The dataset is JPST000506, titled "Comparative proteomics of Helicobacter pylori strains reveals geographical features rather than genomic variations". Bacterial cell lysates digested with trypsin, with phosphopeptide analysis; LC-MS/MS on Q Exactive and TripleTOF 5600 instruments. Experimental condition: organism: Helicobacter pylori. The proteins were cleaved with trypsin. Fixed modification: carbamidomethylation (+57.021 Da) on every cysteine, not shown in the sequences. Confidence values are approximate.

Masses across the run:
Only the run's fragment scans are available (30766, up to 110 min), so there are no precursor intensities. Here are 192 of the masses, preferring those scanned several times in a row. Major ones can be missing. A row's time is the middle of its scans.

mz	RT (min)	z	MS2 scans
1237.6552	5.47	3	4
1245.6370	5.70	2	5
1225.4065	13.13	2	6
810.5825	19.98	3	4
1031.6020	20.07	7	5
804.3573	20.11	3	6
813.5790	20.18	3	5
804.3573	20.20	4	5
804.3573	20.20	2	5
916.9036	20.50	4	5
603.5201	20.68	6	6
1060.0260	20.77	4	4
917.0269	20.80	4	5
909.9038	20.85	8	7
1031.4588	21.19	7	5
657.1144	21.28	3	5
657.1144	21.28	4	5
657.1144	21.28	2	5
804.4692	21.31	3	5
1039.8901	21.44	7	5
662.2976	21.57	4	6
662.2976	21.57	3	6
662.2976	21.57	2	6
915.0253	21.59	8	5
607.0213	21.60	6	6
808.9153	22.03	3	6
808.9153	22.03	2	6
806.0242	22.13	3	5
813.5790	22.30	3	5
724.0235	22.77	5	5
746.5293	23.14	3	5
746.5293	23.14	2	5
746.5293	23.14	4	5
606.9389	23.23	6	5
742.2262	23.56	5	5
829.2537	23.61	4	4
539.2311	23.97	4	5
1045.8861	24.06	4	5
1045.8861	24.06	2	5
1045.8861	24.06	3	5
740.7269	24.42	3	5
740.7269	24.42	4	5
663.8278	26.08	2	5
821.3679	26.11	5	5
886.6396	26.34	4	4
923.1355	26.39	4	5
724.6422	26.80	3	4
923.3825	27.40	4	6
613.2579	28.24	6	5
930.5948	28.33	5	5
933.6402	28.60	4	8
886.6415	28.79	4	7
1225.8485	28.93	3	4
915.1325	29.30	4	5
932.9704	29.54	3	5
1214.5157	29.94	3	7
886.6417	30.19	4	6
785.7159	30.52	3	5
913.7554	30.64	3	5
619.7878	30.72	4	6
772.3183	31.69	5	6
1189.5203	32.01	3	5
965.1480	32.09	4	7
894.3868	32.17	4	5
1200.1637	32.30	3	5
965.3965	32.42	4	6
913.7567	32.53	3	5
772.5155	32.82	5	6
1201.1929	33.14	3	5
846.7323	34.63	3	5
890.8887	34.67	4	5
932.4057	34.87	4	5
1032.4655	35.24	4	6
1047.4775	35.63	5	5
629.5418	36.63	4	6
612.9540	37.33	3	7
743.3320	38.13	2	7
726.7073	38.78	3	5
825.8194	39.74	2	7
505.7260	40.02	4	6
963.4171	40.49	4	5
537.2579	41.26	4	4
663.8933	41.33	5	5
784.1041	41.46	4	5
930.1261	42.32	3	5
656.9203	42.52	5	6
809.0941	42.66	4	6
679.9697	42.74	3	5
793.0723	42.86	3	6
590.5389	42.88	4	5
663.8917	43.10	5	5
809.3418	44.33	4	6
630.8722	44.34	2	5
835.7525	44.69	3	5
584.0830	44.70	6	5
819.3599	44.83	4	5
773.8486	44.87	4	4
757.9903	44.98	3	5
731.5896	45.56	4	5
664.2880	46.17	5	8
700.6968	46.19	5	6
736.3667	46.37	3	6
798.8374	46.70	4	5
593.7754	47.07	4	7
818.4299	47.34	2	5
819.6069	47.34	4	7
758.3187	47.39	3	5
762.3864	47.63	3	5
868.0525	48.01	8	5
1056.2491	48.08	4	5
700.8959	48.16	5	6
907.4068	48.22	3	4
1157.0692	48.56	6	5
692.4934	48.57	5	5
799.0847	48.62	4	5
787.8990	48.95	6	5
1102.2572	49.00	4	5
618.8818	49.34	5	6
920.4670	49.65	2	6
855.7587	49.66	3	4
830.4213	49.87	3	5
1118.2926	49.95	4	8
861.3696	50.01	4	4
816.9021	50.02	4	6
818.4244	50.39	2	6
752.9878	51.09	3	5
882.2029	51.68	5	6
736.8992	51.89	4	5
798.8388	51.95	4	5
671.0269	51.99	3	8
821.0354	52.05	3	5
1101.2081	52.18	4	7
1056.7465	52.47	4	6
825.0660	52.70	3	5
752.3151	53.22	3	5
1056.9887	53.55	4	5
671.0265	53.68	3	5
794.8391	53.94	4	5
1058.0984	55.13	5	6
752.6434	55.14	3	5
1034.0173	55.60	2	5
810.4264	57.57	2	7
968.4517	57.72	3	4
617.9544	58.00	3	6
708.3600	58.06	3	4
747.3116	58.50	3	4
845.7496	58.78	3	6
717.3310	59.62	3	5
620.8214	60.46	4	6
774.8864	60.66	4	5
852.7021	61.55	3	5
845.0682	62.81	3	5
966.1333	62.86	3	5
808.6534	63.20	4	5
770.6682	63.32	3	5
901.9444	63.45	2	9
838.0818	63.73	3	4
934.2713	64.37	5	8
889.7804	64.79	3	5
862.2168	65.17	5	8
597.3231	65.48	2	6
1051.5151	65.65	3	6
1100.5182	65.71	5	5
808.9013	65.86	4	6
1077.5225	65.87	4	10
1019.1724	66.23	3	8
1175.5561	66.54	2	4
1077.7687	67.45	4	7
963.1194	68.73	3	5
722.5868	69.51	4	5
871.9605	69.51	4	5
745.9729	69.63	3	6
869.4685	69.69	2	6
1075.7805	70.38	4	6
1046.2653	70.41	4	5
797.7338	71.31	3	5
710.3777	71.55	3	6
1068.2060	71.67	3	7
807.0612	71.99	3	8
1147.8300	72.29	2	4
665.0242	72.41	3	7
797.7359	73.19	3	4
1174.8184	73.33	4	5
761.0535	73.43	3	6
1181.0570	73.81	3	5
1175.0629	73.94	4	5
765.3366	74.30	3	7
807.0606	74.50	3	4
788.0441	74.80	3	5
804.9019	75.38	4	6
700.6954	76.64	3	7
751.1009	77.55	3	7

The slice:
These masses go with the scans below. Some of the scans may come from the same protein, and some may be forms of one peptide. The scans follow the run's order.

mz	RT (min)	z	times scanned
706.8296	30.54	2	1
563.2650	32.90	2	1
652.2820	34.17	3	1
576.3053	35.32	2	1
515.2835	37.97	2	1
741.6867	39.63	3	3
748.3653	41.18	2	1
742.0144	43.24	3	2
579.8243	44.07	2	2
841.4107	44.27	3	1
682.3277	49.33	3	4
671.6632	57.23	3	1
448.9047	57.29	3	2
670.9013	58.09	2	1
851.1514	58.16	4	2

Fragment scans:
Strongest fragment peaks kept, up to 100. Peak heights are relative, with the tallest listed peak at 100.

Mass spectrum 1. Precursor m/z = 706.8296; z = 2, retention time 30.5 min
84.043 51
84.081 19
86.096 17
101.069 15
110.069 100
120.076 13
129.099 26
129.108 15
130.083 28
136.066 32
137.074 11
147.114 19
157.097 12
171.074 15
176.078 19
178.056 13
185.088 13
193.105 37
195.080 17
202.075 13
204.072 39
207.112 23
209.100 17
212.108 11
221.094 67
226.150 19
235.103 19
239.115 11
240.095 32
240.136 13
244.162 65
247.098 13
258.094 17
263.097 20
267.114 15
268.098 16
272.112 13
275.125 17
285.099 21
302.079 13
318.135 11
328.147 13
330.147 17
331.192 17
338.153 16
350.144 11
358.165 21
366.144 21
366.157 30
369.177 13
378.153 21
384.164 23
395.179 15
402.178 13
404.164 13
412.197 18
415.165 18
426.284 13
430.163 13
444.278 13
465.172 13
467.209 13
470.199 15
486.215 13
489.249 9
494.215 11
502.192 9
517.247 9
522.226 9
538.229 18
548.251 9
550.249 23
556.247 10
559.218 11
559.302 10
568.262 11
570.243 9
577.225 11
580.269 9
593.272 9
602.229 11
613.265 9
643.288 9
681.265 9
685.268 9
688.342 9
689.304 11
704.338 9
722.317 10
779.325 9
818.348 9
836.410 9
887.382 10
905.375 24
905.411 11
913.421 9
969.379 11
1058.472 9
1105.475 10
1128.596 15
Fragment assignments: y1 +K at 147.114, y2 +P at 244.162, y3 +S at 331.192, y4 +L at 444.278, y5 +D at 559.302, b2 +HM[Oxidation] at 285.099, b8 at 969.379, y1-H2O at 129.099, y1-NH3 at 130.083, b3-CH4SO at 384.164, b5-CH4SO at 556.247, b5-H2O at 602.229, b8-CH4SO at 905.375, b10-CH4SO at 1105.475, imm. K-NH3 at 84.081, imm. L/I at 86.096, imm. H at 110.069
Putative IDs:
* HM[Oxidation]YATSFDLSPK: near certain, 99%

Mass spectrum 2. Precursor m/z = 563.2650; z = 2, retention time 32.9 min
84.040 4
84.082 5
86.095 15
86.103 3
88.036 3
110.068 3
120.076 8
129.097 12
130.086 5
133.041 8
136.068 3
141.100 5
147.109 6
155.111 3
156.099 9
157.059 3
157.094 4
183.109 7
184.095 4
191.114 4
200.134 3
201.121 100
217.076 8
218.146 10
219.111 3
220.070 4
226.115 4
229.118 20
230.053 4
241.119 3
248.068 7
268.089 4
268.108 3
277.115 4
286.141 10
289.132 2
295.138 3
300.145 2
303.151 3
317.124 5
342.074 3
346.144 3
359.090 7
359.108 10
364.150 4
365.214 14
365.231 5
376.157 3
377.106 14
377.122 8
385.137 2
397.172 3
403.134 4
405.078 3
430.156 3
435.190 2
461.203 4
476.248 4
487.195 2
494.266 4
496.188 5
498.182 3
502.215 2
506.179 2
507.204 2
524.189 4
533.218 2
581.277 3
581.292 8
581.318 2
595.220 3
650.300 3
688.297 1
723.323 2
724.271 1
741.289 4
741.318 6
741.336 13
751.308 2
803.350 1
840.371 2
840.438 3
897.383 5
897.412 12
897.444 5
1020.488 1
Fragment assignments: y2 +AK at 218.146, y3 +F at 365.214, y4 +E at 494.266, y5 +S at 581.292, y6 +C at 741.318, y8 +GV at 897.412, b2 +DI at 229.118, b3 +G at 286.141, y1-NH3 at 130.086, y4-H2O at 476.248, y6-H2O at 723.323, a2 at 201.121, internal FA at 219.111, internal CS at 248.068, internal SEF at 364.150, internal SEFA at 435.190, imm. K-NH3 at 84.082, imm. L/I at 86.095, imm. C(cam) at 133.041
Putative IDs:
* DIGVCSEFAK: very likely, 90%

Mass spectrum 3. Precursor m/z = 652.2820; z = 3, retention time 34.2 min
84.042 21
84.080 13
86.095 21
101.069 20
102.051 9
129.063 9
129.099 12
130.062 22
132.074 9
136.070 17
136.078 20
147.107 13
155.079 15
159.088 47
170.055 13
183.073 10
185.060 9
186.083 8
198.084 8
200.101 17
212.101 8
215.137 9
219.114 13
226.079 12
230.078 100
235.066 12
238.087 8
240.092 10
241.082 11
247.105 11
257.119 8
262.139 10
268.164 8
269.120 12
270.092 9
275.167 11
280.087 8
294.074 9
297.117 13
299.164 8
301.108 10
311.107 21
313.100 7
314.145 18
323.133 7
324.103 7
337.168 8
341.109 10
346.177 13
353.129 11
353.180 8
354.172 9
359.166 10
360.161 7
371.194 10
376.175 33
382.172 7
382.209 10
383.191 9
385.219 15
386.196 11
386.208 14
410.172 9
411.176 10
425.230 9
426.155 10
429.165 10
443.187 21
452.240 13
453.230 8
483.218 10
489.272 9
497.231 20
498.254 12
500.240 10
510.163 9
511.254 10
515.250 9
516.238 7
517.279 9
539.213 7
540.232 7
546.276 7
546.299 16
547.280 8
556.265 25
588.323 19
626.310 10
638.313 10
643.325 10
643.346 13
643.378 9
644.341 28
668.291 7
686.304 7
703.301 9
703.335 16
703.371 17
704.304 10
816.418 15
Fragment assignments: y2 +DK at 262.139, y4 +IN at 489.272, y5 +G at 546.299, y6 +P at 643.346, b2 +YM[Oxidation] at 311.107, b3 +V at 410.172, b4 +E at 539.213, y6-NH3 at 626.310, b3-CH4SO at 346.177, a3 at 382.172, imm. K-NH3 at 84.080, imm. L/I at 86.095, imm. Y at 136.078
Putative IDs:
* YM[Oxidation]VENDWEDNPGINDK: very likely, 90%

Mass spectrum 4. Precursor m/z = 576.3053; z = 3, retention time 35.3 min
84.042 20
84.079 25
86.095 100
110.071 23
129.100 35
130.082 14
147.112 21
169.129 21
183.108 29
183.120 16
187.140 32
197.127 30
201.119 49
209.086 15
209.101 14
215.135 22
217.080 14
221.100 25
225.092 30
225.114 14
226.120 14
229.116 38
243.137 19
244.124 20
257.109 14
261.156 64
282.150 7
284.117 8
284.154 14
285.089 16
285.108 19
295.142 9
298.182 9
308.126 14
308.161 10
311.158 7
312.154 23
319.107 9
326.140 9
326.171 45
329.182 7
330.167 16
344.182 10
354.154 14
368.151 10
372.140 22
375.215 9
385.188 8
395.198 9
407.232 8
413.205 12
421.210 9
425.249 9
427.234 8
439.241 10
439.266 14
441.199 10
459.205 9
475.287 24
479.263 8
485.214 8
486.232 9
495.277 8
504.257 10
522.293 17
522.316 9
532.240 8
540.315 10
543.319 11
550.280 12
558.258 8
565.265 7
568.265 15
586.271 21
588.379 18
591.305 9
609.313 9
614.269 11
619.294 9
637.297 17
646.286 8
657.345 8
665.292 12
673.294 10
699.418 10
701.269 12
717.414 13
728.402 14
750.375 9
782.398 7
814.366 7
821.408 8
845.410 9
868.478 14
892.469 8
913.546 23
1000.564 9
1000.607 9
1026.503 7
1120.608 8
Fragment assignments: y1 +K at 147.112, y2 +N at 261.156, y4 +TI at 475.287, y5 +I at 588.379, y6 +E at 717.414, y8 +PV at 913.546, y9 +S at 1000.564, b2 +LD at 229.116, b3 +T at 330.167, b7 at 814.366, y10-NH3 at 1120.608, b3-H2O at 312.154, b7-CH4SO at 750.375, b14-NH3^2 at 782.398, internal PVE-H2O at 308.161, internal PVE at 326.171, internal TIN at 329.182, internal EIT at 344.182, internal SPVE at 413.205, internal IM[Oxidation]HS at 485.214, imm. L/I at 86.095, imm. H at 110.071
Putative IDs:
* LDTIM[Oxidation]HSPVEITINK: very likely, 90%

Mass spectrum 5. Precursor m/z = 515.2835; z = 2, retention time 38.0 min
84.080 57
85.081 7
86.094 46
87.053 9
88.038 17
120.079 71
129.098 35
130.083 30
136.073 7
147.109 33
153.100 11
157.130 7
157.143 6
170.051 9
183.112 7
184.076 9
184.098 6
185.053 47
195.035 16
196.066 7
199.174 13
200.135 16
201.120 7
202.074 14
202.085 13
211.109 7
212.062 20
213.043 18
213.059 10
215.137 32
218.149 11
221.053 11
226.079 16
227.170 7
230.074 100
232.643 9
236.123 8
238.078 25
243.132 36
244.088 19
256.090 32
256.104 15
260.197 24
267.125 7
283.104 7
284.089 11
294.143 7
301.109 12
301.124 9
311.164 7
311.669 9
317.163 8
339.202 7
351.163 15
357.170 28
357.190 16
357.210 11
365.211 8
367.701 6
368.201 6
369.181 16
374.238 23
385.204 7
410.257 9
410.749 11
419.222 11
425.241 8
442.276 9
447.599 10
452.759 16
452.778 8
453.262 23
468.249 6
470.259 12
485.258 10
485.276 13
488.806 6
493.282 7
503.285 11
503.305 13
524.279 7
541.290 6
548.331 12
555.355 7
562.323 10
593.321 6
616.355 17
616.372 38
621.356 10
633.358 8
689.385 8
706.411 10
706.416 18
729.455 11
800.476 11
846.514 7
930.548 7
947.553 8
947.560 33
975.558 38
Fragment assignments: y2 +LK at 260.197, y3 +N at 374.238, y4 +E at 503.285, y5 +L at 616.372, y6 +L at 729.455, y7 +A at 800.476, b2 +DN at 230.074, b3 +A at 301.109, y3-NH3 at 357.210, y4-H2O at 485.276, b3-H2O at 283.104, b3-NH3 at 284.089, a1 at 88.038, a2 at 202.085, internal LLEN at 470.259, imm. K-NH3 at 84.080, imm. L/I at 86.094
Putative IDs:
* DNALLENLK: near certain, 99%

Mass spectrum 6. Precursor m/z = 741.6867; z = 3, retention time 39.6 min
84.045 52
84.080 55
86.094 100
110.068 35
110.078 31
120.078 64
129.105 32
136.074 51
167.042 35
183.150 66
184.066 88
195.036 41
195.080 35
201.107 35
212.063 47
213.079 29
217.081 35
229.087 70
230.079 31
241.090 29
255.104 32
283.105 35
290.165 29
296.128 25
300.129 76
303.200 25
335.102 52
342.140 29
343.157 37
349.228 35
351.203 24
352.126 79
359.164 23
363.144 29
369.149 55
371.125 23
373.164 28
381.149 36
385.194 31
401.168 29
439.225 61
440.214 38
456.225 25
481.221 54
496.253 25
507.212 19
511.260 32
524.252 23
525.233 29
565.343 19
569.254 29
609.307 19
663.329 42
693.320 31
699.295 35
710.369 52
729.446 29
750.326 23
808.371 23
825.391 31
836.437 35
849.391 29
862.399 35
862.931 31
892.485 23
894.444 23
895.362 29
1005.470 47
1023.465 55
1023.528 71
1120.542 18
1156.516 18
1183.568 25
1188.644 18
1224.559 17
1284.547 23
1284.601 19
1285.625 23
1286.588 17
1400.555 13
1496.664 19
Fragment assignments: y3 +YEK at 439.225, y8 at 1023.465, y9^2 +N at 569.254, y10 +F at 1284.601, y15^2 at 862.399, b3 +NNA at 300.129, y5-NH3 at 693.320, y8-H2O at 1005.470, b2-NH3 at 212.063, b3-NH3 at 283.105, b4-H2O at 369.149, b15-NH3 at 1496.664, internal PLGGD at 440.214, imm. E-H2O at 84.045, imm. K-NH3 at 84.080, imm. L/I at 86.094, imm. F at 120.078, imm. Y at 136.074
Putative IDs:
* NNASLPLGGDFNPTDRDYEK: very likely, 90%

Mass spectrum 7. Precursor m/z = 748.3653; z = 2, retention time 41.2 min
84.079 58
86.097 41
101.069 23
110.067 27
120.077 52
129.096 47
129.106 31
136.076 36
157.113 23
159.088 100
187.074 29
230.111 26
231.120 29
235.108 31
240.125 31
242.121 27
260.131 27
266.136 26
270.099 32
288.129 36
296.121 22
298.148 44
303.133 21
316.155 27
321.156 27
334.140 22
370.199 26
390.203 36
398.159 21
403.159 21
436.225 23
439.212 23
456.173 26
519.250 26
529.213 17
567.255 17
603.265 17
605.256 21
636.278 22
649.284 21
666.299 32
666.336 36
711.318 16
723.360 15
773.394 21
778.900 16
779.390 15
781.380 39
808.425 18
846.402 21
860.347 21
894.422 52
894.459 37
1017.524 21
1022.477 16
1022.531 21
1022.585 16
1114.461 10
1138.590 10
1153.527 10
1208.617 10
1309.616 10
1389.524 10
Fragment assignments: y4 at 390.203, y5 +E at 519.250, y8 +LDF at 894.422, y9 +K at 1022.531, y10 +W at 1208.617, b2 +DA at 187.074, y6-NH3 at 649.284, y8-NH3^2 at 439.212, imm. L/I at 86.097
Putative IDs:
* DATWKLDFEGASR: near certain, 99%

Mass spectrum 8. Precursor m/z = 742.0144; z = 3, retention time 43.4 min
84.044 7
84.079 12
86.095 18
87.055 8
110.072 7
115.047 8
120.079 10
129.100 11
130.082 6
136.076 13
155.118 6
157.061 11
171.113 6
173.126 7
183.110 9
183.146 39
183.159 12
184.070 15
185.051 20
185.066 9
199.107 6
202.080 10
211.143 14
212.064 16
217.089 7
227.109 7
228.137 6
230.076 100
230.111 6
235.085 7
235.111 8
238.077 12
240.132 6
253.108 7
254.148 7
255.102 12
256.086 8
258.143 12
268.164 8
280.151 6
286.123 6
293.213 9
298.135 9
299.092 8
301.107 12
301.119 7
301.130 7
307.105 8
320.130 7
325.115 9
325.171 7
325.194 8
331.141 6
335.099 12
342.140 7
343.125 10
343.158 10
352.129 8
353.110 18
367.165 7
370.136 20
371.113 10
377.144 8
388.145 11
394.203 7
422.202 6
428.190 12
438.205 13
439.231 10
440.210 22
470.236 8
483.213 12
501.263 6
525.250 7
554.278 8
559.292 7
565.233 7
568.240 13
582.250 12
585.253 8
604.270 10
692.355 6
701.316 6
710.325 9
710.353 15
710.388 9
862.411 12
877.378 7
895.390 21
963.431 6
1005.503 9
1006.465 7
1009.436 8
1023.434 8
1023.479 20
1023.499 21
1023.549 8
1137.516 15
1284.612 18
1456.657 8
Fragment assignments: y5 at 710.353, y8 +PTD at 1023.479, y9 +N at 1137.516, y10 +F at 1284.612, y12 +GD at 1456.657, y15^2 +PLG at 862.411, b2 +N[Deamidated]N at 230.076, b3 +A at 301.119, b4 +S at 388.145, y2-H2O at 258.143, y3-NH3 at 422.202, y8-NH3 at 1006.465, b2-H2O at 212.064, b4-H2O at 370.136, b4-NH3 at 371.113, b5-H2O at 483.213, a2 at 202.080, internal LGG at 228.137, internal PTDR at 470.236, imm. E-H2O at 84.044, imm. L/I at 86.095, imm. N at 87.055, imm. F at 120.079, imm. Y at 136.076
Putative IDs:
* N[Deamidated]NASLPLGGDFNPTDRDYEK: toss-up, 50%
* NN[Deamidated]ASLPLGGDFNPTDRDYEK: toss-up, 40%
The fragments leave the site open.

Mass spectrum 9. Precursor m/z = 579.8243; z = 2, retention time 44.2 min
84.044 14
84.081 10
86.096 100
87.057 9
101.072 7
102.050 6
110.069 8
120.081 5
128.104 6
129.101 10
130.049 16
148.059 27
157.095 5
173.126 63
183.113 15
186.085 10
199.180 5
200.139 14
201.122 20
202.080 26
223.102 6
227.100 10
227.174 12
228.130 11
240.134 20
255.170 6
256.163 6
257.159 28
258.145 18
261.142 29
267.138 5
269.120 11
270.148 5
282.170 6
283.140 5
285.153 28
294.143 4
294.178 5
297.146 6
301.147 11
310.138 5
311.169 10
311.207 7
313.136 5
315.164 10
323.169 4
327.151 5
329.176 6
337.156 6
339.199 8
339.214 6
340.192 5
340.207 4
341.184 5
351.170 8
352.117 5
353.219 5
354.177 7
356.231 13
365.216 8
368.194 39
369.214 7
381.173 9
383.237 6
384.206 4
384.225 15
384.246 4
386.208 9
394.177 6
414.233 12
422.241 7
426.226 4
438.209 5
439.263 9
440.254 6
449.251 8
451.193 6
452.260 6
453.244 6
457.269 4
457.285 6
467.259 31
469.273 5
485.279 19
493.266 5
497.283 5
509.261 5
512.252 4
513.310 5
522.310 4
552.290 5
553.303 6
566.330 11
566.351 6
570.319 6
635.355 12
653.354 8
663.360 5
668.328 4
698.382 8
Fragment assignments: y1 +E at 148.059, y2 +I at 261.142, b2 +TV at 201.122, b3 +G at 258.145, b4 +A at 329.176, b5 +G at 386.208, b6 +V at 485.279, y1-H2O at 130.049, b2-H2O at 183.113, b3-H2O at 240.134, b4-H2O at 311.169, b5-H2O at 368.194, b6-H2O at 467.259, b7-H2O at 566.330, b8-H2O at 653.354, a2 at 173.126, internal VG-CO at 129.101, internal VG at 157.095, internal GAG at 186.085, internal II-CO at 199.180, internal SN at 202.080, internal II at 227.174, internal GVV at 256.163, internal VSN-H2O at 283.140, internal VGAG at 285.153, internal VSN at 301.147, internal SNI at 315.164, internal VSNI at 414.233, imm. E-H2O at 84.044, imm. L/I at 86.096
Putative IDs:
* TVGAGVVSNIIE: near certain, 99%

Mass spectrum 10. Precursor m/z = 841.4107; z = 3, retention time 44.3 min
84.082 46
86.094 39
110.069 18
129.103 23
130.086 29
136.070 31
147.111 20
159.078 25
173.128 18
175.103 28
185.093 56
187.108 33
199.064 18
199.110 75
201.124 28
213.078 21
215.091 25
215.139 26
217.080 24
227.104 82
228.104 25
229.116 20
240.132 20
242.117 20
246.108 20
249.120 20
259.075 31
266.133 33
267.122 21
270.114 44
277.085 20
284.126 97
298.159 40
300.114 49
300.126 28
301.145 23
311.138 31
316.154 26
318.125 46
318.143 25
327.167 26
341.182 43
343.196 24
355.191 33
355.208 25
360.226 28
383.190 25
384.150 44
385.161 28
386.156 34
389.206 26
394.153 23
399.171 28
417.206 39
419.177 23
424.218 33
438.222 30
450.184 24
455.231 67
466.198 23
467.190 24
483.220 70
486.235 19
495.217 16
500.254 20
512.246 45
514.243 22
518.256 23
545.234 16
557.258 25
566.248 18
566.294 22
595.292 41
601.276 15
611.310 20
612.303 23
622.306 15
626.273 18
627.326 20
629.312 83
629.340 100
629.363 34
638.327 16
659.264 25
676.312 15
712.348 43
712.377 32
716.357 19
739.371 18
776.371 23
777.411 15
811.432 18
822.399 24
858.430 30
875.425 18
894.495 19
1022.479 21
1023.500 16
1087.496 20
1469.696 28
Fragment assignments: y1 +K at 147.111, y3 +NV at 360.226, y6 +PGD at 629.340, y7 +M[Oxidation] at 776.371, y8 +V at 875.425, y8^2 at 438.222, y9 +M[Oxidation] at 1022.479, b3 +TTD at 318.125, b4 +V at 417.206, b5 +T at 518.256, y1-H2O at 129.103, y1-NH3 at 130.086, y3-NH3 at 343.196, y6-H2O at 611.310, y6-NH3 at 612.303, b2-H2O at 185.093, b3-H2O at 300.114, b6-H2O at 557.258, b9-H2O at 858.430, a4 at 389.206, imm. K-NH3 at 84.082, imm. L/I at 86.094
Putative IDs:
* TTDVTGSITLPEGVEM[Oxidation]VM[Oxidation]PGDNVK: very likely, 90%

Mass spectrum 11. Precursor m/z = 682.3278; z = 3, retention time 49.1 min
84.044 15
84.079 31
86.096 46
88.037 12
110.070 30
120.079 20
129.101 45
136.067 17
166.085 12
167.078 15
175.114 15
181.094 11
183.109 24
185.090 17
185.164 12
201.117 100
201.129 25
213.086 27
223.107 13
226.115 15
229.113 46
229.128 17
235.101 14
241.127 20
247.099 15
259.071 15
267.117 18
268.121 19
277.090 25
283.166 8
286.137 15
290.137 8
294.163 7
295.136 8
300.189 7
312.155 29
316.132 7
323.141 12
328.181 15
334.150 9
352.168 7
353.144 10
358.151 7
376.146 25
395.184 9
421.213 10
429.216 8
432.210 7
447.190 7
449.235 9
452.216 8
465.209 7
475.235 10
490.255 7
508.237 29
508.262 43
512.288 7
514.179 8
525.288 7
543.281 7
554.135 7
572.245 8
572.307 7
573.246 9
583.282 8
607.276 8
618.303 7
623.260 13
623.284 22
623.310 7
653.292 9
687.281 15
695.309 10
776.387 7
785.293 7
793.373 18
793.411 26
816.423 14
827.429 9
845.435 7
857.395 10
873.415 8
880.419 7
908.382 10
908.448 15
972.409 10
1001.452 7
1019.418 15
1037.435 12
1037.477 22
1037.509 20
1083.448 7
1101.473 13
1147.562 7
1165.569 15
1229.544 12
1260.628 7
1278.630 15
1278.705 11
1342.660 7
Fragment assignments: y4 at 572.245, y5 +D at 687.281, y7 +GI at 857.395, y8 +D at 972.409, y9 +E at 1101.473, y10 +K at 1229.544, y11 +I at 1342.660, b3 +DLV at 328.181, b7 at 816.423, b11^2 at 623.310, y5-CH4SO at 623.284, y9-H2O at 1083.448, a3 at 300.189, imm. E-H2O at 84.044, imm. L/I at 86.096
Putative IDs:
* DLVM[Oxidation]EVIKEDGIDSYM[Oxidation]R: very likely, 90%

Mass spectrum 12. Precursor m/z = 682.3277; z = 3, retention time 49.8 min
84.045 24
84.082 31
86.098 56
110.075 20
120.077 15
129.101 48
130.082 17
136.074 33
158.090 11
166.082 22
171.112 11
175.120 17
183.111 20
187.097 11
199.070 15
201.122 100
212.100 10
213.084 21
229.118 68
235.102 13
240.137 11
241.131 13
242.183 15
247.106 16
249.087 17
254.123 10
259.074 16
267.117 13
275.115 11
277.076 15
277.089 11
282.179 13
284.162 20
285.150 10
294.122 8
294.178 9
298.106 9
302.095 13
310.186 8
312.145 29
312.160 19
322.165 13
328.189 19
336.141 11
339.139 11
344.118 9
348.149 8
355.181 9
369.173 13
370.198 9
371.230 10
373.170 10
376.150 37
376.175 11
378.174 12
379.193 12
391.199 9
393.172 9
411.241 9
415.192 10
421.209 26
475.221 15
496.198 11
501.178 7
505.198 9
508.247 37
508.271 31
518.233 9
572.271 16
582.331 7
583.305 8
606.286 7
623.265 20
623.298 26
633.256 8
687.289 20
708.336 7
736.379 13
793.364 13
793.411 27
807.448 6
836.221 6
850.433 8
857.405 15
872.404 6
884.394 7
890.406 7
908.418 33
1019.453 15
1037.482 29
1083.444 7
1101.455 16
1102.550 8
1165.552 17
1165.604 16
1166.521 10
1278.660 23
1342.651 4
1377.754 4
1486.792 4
Same precursor as scan 11. Recurring here: scan 11's b3, b11^2, y5, y9 and y11.
Fragment assignments: y1 +R at 175.120, y5 at 687.289, y9 at 1101.455, y11 +IK at 1342.651, y15^3 at 606.286, b2 +DL at 229.118, b3 +V at 328.189, b4 +M[Oxidation] at 475.221, b11^2 at 623.298, y1-NH3 at 158.090, y8-CH4SO at 908.418, y9-H2O at 1083.444, y10-CH4SO at 1165.552, a2 at 201.122, internal IKE at 371.230, internal KED at 373.170, imm. E-H2O at 84.045, imm. K-NH3 at 84.082, imm. L/I at 86.098, imm. Y at 136.074
Putative IDs:
* DLVM[Oxidation]EVIKEDGIDSYM[Oxidation]R: near certain, 99%

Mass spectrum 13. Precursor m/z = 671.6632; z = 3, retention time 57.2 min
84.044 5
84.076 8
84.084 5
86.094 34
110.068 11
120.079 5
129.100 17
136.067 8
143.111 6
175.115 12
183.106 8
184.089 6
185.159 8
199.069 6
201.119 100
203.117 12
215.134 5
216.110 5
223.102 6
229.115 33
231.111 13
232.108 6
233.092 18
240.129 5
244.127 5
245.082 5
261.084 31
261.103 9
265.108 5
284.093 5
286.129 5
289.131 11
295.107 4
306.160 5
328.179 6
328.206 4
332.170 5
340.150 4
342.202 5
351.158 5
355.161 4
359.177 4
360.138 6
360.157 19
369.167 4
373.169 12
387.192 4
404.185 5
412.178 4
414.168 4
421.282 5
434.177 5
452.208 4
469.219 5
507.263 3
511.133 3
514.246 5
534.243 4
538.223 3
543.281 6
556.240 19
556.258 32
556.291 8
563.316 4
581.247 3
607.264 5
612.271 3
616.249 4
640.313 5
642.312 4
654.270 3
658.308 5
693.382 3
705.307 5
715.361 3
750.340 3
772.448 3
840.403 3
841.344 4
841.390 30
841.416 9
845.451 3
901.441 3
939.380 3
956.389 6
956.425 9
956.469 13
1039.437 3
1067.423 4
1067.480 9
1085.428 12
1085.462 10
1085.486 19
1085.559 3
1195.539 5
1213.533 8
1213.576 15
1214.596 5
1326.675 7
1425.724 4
Fragment assignments: y2 +MR at 306.160, y3 +Y at 469.219, y4 +S at 556.258, y7 +GID at 841.390, y8 +D at 956.425, y9 +E at 1085.462, y10 +K at 1213.533, y12 +VI at 1425.724, b2 +DL at 229.115, y2-NH3 at 289.131, y8-NH3 at 939.380, y10-H2O at 1195.539, internal EVI at 342.202, internal VME at 360.157, imm. E-H2O at 84.044, imm. L/I at 86.094
Putative IDs:
* DLVMEVIKEDGIDSYMR: near certain, 99%

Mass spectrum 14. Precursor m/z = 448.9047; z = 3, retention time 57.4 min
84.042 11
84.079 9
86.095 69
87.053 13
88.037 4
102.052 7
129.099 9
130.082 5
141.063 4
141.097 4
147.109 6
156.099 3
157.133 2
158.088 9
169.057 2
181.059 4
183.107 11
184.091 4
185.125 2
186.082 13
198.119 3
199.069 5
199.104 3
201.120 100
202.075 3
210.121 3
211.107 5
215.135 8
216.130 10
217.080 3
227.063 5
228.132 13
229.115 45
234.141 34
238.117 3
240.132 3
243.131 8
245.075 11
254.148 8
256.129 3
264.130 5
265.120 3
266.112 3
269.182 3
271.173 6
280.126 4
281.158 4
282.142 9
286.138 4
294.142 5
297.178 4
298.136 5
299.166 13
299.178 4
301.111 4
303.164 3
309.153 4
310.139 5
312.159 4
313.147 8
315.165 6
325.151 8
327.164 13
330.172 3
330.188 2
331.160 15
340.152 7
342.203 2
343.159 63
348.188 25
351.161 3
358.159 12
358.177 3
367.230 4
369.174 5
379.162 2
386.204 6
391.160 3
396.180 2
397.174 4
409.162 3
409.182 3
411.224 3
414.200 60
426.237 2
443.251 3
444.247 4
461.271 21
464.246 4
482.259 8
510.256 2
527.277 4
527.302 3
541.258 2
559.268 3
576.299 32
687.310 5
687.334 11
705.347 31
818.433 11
Fragment assignments: y2 +SK at 234.141, y3 +N at 348.188, y4 +L at 461.271, y5 +D at 576.299, y6 +E at 705.347, y7 +L at 818.433, b2 +DL at 229.115, b3 +N at 343.159, b4 +A at 414.200, b5 +I at 527.277, y2-H2O at 216.130, y3-H2O at 330.172, y3-NH3 at 331.160, y4-NH3 at 444.247, y5-NH3 at 559.268, y6-H2O at 687.334, b2-H2O at 211.107, b3-H2O at 325.151, b4-H2O at 396.180, b4-NH3 at 397.174, b5-NH3 at 510.256, a2 at 201.120, a3 at 315.165, a4 at 386.204, internal ED-CO at 217.080, internal ED at 245.075, internal LED-H2O at 340.152, internal LED at 358.159, imm. K-NH3 at 84.079, imm. L/I at 86.095
Putative IDs:
* DLNAILEDLNSK: near certain, 99%

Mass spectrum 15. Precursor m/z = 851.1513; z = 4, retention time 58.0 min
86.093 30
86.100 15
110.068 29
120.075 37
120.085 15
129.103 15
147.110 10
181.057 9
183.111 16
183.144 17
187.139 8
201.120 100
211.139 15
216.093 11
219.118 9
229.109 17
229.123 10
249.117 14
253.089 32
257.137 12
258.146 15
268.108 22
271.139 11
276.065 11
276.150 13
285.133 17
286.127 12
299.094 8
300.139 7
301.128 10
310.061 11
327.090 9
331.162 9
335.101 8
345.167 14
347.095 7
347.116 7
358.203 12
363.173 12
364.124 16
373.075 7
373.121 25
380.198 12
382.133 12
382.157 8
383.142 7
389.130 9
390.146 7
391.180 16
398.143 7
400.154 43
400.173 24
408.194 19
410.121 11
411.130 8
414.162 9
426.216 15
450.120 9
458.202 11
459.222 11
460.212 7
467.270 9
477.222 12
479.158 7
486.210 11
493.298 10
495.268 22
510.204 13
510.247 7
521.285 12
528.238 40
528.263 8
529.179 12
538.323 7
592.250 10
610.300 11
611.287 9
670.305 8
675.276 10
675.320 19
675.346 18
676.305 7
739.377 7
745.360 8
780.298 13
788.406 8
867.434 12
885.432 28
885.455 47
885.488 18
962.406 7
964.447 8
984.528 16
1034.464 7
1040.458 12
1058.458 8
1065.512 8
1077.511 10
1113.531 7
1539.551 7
Fragment assignments: y1 +K at 147.110, y2 +E at 276.150, y3 +D at 391.180, y4 +H at 528.238, y5 +F at 675.320, y6 +I at 788.406, y7 +P at 885.455, y8 +V at 984.528, y1-H2O at 129.103, y2-H2O at 258.146, y7-H2O at 867.434, b4-H2O at 459.222, a2 at 201.120, internal GNV at 271.139, internal HDE-H2O at 364.124, internal PCD at 373.121, internal HDE at 382.133, internal PIFHD at 610.300
Putative IDs:
* DIFTNNDCAIGNVHPCDIM[Oxidation]TLVPIFHDEK: very likely, 90%

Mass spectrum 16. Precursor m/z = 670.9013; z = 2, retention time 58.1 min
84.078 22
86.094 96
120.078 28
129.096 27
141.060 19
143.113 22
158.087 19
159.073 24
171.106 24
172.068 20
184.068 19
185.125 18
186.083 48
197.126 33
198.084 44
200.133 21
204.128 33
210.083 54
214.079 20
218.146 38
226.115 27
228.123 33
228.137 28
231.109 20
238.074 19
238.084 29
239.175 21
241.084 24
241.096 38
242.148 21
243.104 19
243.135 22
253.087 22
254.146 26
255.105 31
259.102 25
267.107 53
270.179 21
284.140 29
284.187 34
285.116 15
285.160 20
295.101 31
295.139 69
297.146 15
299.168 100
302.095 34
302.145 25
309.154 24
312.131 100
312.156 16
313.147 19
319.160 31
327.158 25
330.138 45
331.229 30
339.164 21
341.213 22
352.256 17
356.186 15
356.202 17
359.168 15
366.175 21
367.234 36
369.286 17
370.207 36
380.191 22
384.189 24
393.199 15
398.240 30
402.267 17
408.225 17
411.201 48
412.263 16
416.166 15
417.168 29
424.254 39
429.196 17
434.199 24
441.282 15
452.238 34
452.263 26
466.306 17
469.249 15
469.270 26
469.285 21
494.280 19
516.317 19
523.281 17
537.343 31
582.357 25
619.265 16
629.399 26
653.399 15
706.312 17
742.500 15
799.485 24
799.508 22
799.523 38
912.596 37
Fragment assignments: y2 +AK at 218.146, y3 +L at 331.229, y4 +A at 402.267, y5 +N at 516.317, y6 +L at 629.399, y8 +GL at 799.508, y9 +I at 912.596, b3 +GGG at 172.068, b4 +S at 259.102, b5 +A at 330.138, b4-H2O at 241.096, b5-H2O at 312.131, b6-H2O at 411.201, a4 at 231.109, a5 at 302.145, imm. L/I at 86.094
Putative IDs:
* GGGSAVIGLLNALAK: near certain, 99%

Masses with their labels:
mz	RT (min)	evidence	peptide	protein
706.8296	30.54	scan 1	HM[Oxidation]YATSFDLSPK	Acetone carboxylase subunit alpha (A0A293S2I2)
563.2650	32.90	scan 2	DIGVCSEFAK	Acetone carboxylase subunit alpha (A0A293S2I2)
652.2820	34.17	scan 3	YM[Oxidation]VENDWEDNPGINDK	Acetone carboxylase subunit alpha (A0A293S2I2) (or a close relative)
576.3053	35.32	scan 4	LDTIM[Oxidation]HSPVEITINK	Acetone carboxylase subunit alpha (A0A293S2I2)
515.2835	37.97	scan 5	DNALLENLK	pepA
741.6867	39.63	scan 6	NNASLPLGGDFNPTDRDYEK	Acetone carboxylase subunit alpha (A0A293S2I2)
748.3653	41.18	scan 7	DATWKLDFEGASR	a variant or close relative of Acetone carboxylase subunit alpha (A0A293S2I2)
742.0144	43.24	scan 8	N[Deamidated]NASLPLGGDFNPTDRDYEK (site uncertain)	Acetone carboxylase subunit alpha (A0A293S2I2)
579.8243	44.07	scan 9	TVGAGVVSNIIE	tuf
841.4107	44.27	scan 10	TTDVTGSITLPEGVEM[Oxidation]VM[Oxidation]PGDNVK	tuf
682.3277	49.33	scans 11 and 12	DLVM[Oxidation]EVIKEDGIDSYM[Oxidation]R	Acetone carboxylase subunit alpha (A0A293S2I2)
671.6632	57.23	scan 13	DLVMEVIKEDGIDSYMR	Acetone carboxylase subunit alpha (A0A293S2I2)
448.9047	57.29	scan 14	DLNAILEDLNSK	Acetone carboxylase subunit alpha (A0A293S2I2)
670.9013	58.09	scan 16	GGGSAVIGLLNALAK	pepA
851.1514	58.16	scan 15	DIFTNNDCAIGNVHPCDIM[Oxidation]TLVPIFHDEK	Acetone carboxylase subunit alpha (A0A293S2I2)

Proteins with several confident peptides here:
- Scans 1, 2, 3, 4, 6, 7, 8, 11, 12, 13, 14 and 15: 9 peptides of Acetone carboxylase subunit alpha (B0X64_08135, A0A293S2I2) or of its close relatives.
- Scans 5 and 16: 2 peptides of Cytosol aminopeptidase (pepA, O25294). These scans cover residues 102-110 and 283-297 of its 496 residues.
- Scans 9 and 10: 2 peptides of Elongation factor Tu (tuf, P56003). These scans cover residues 340-363 and 388-399 of its 399 residues.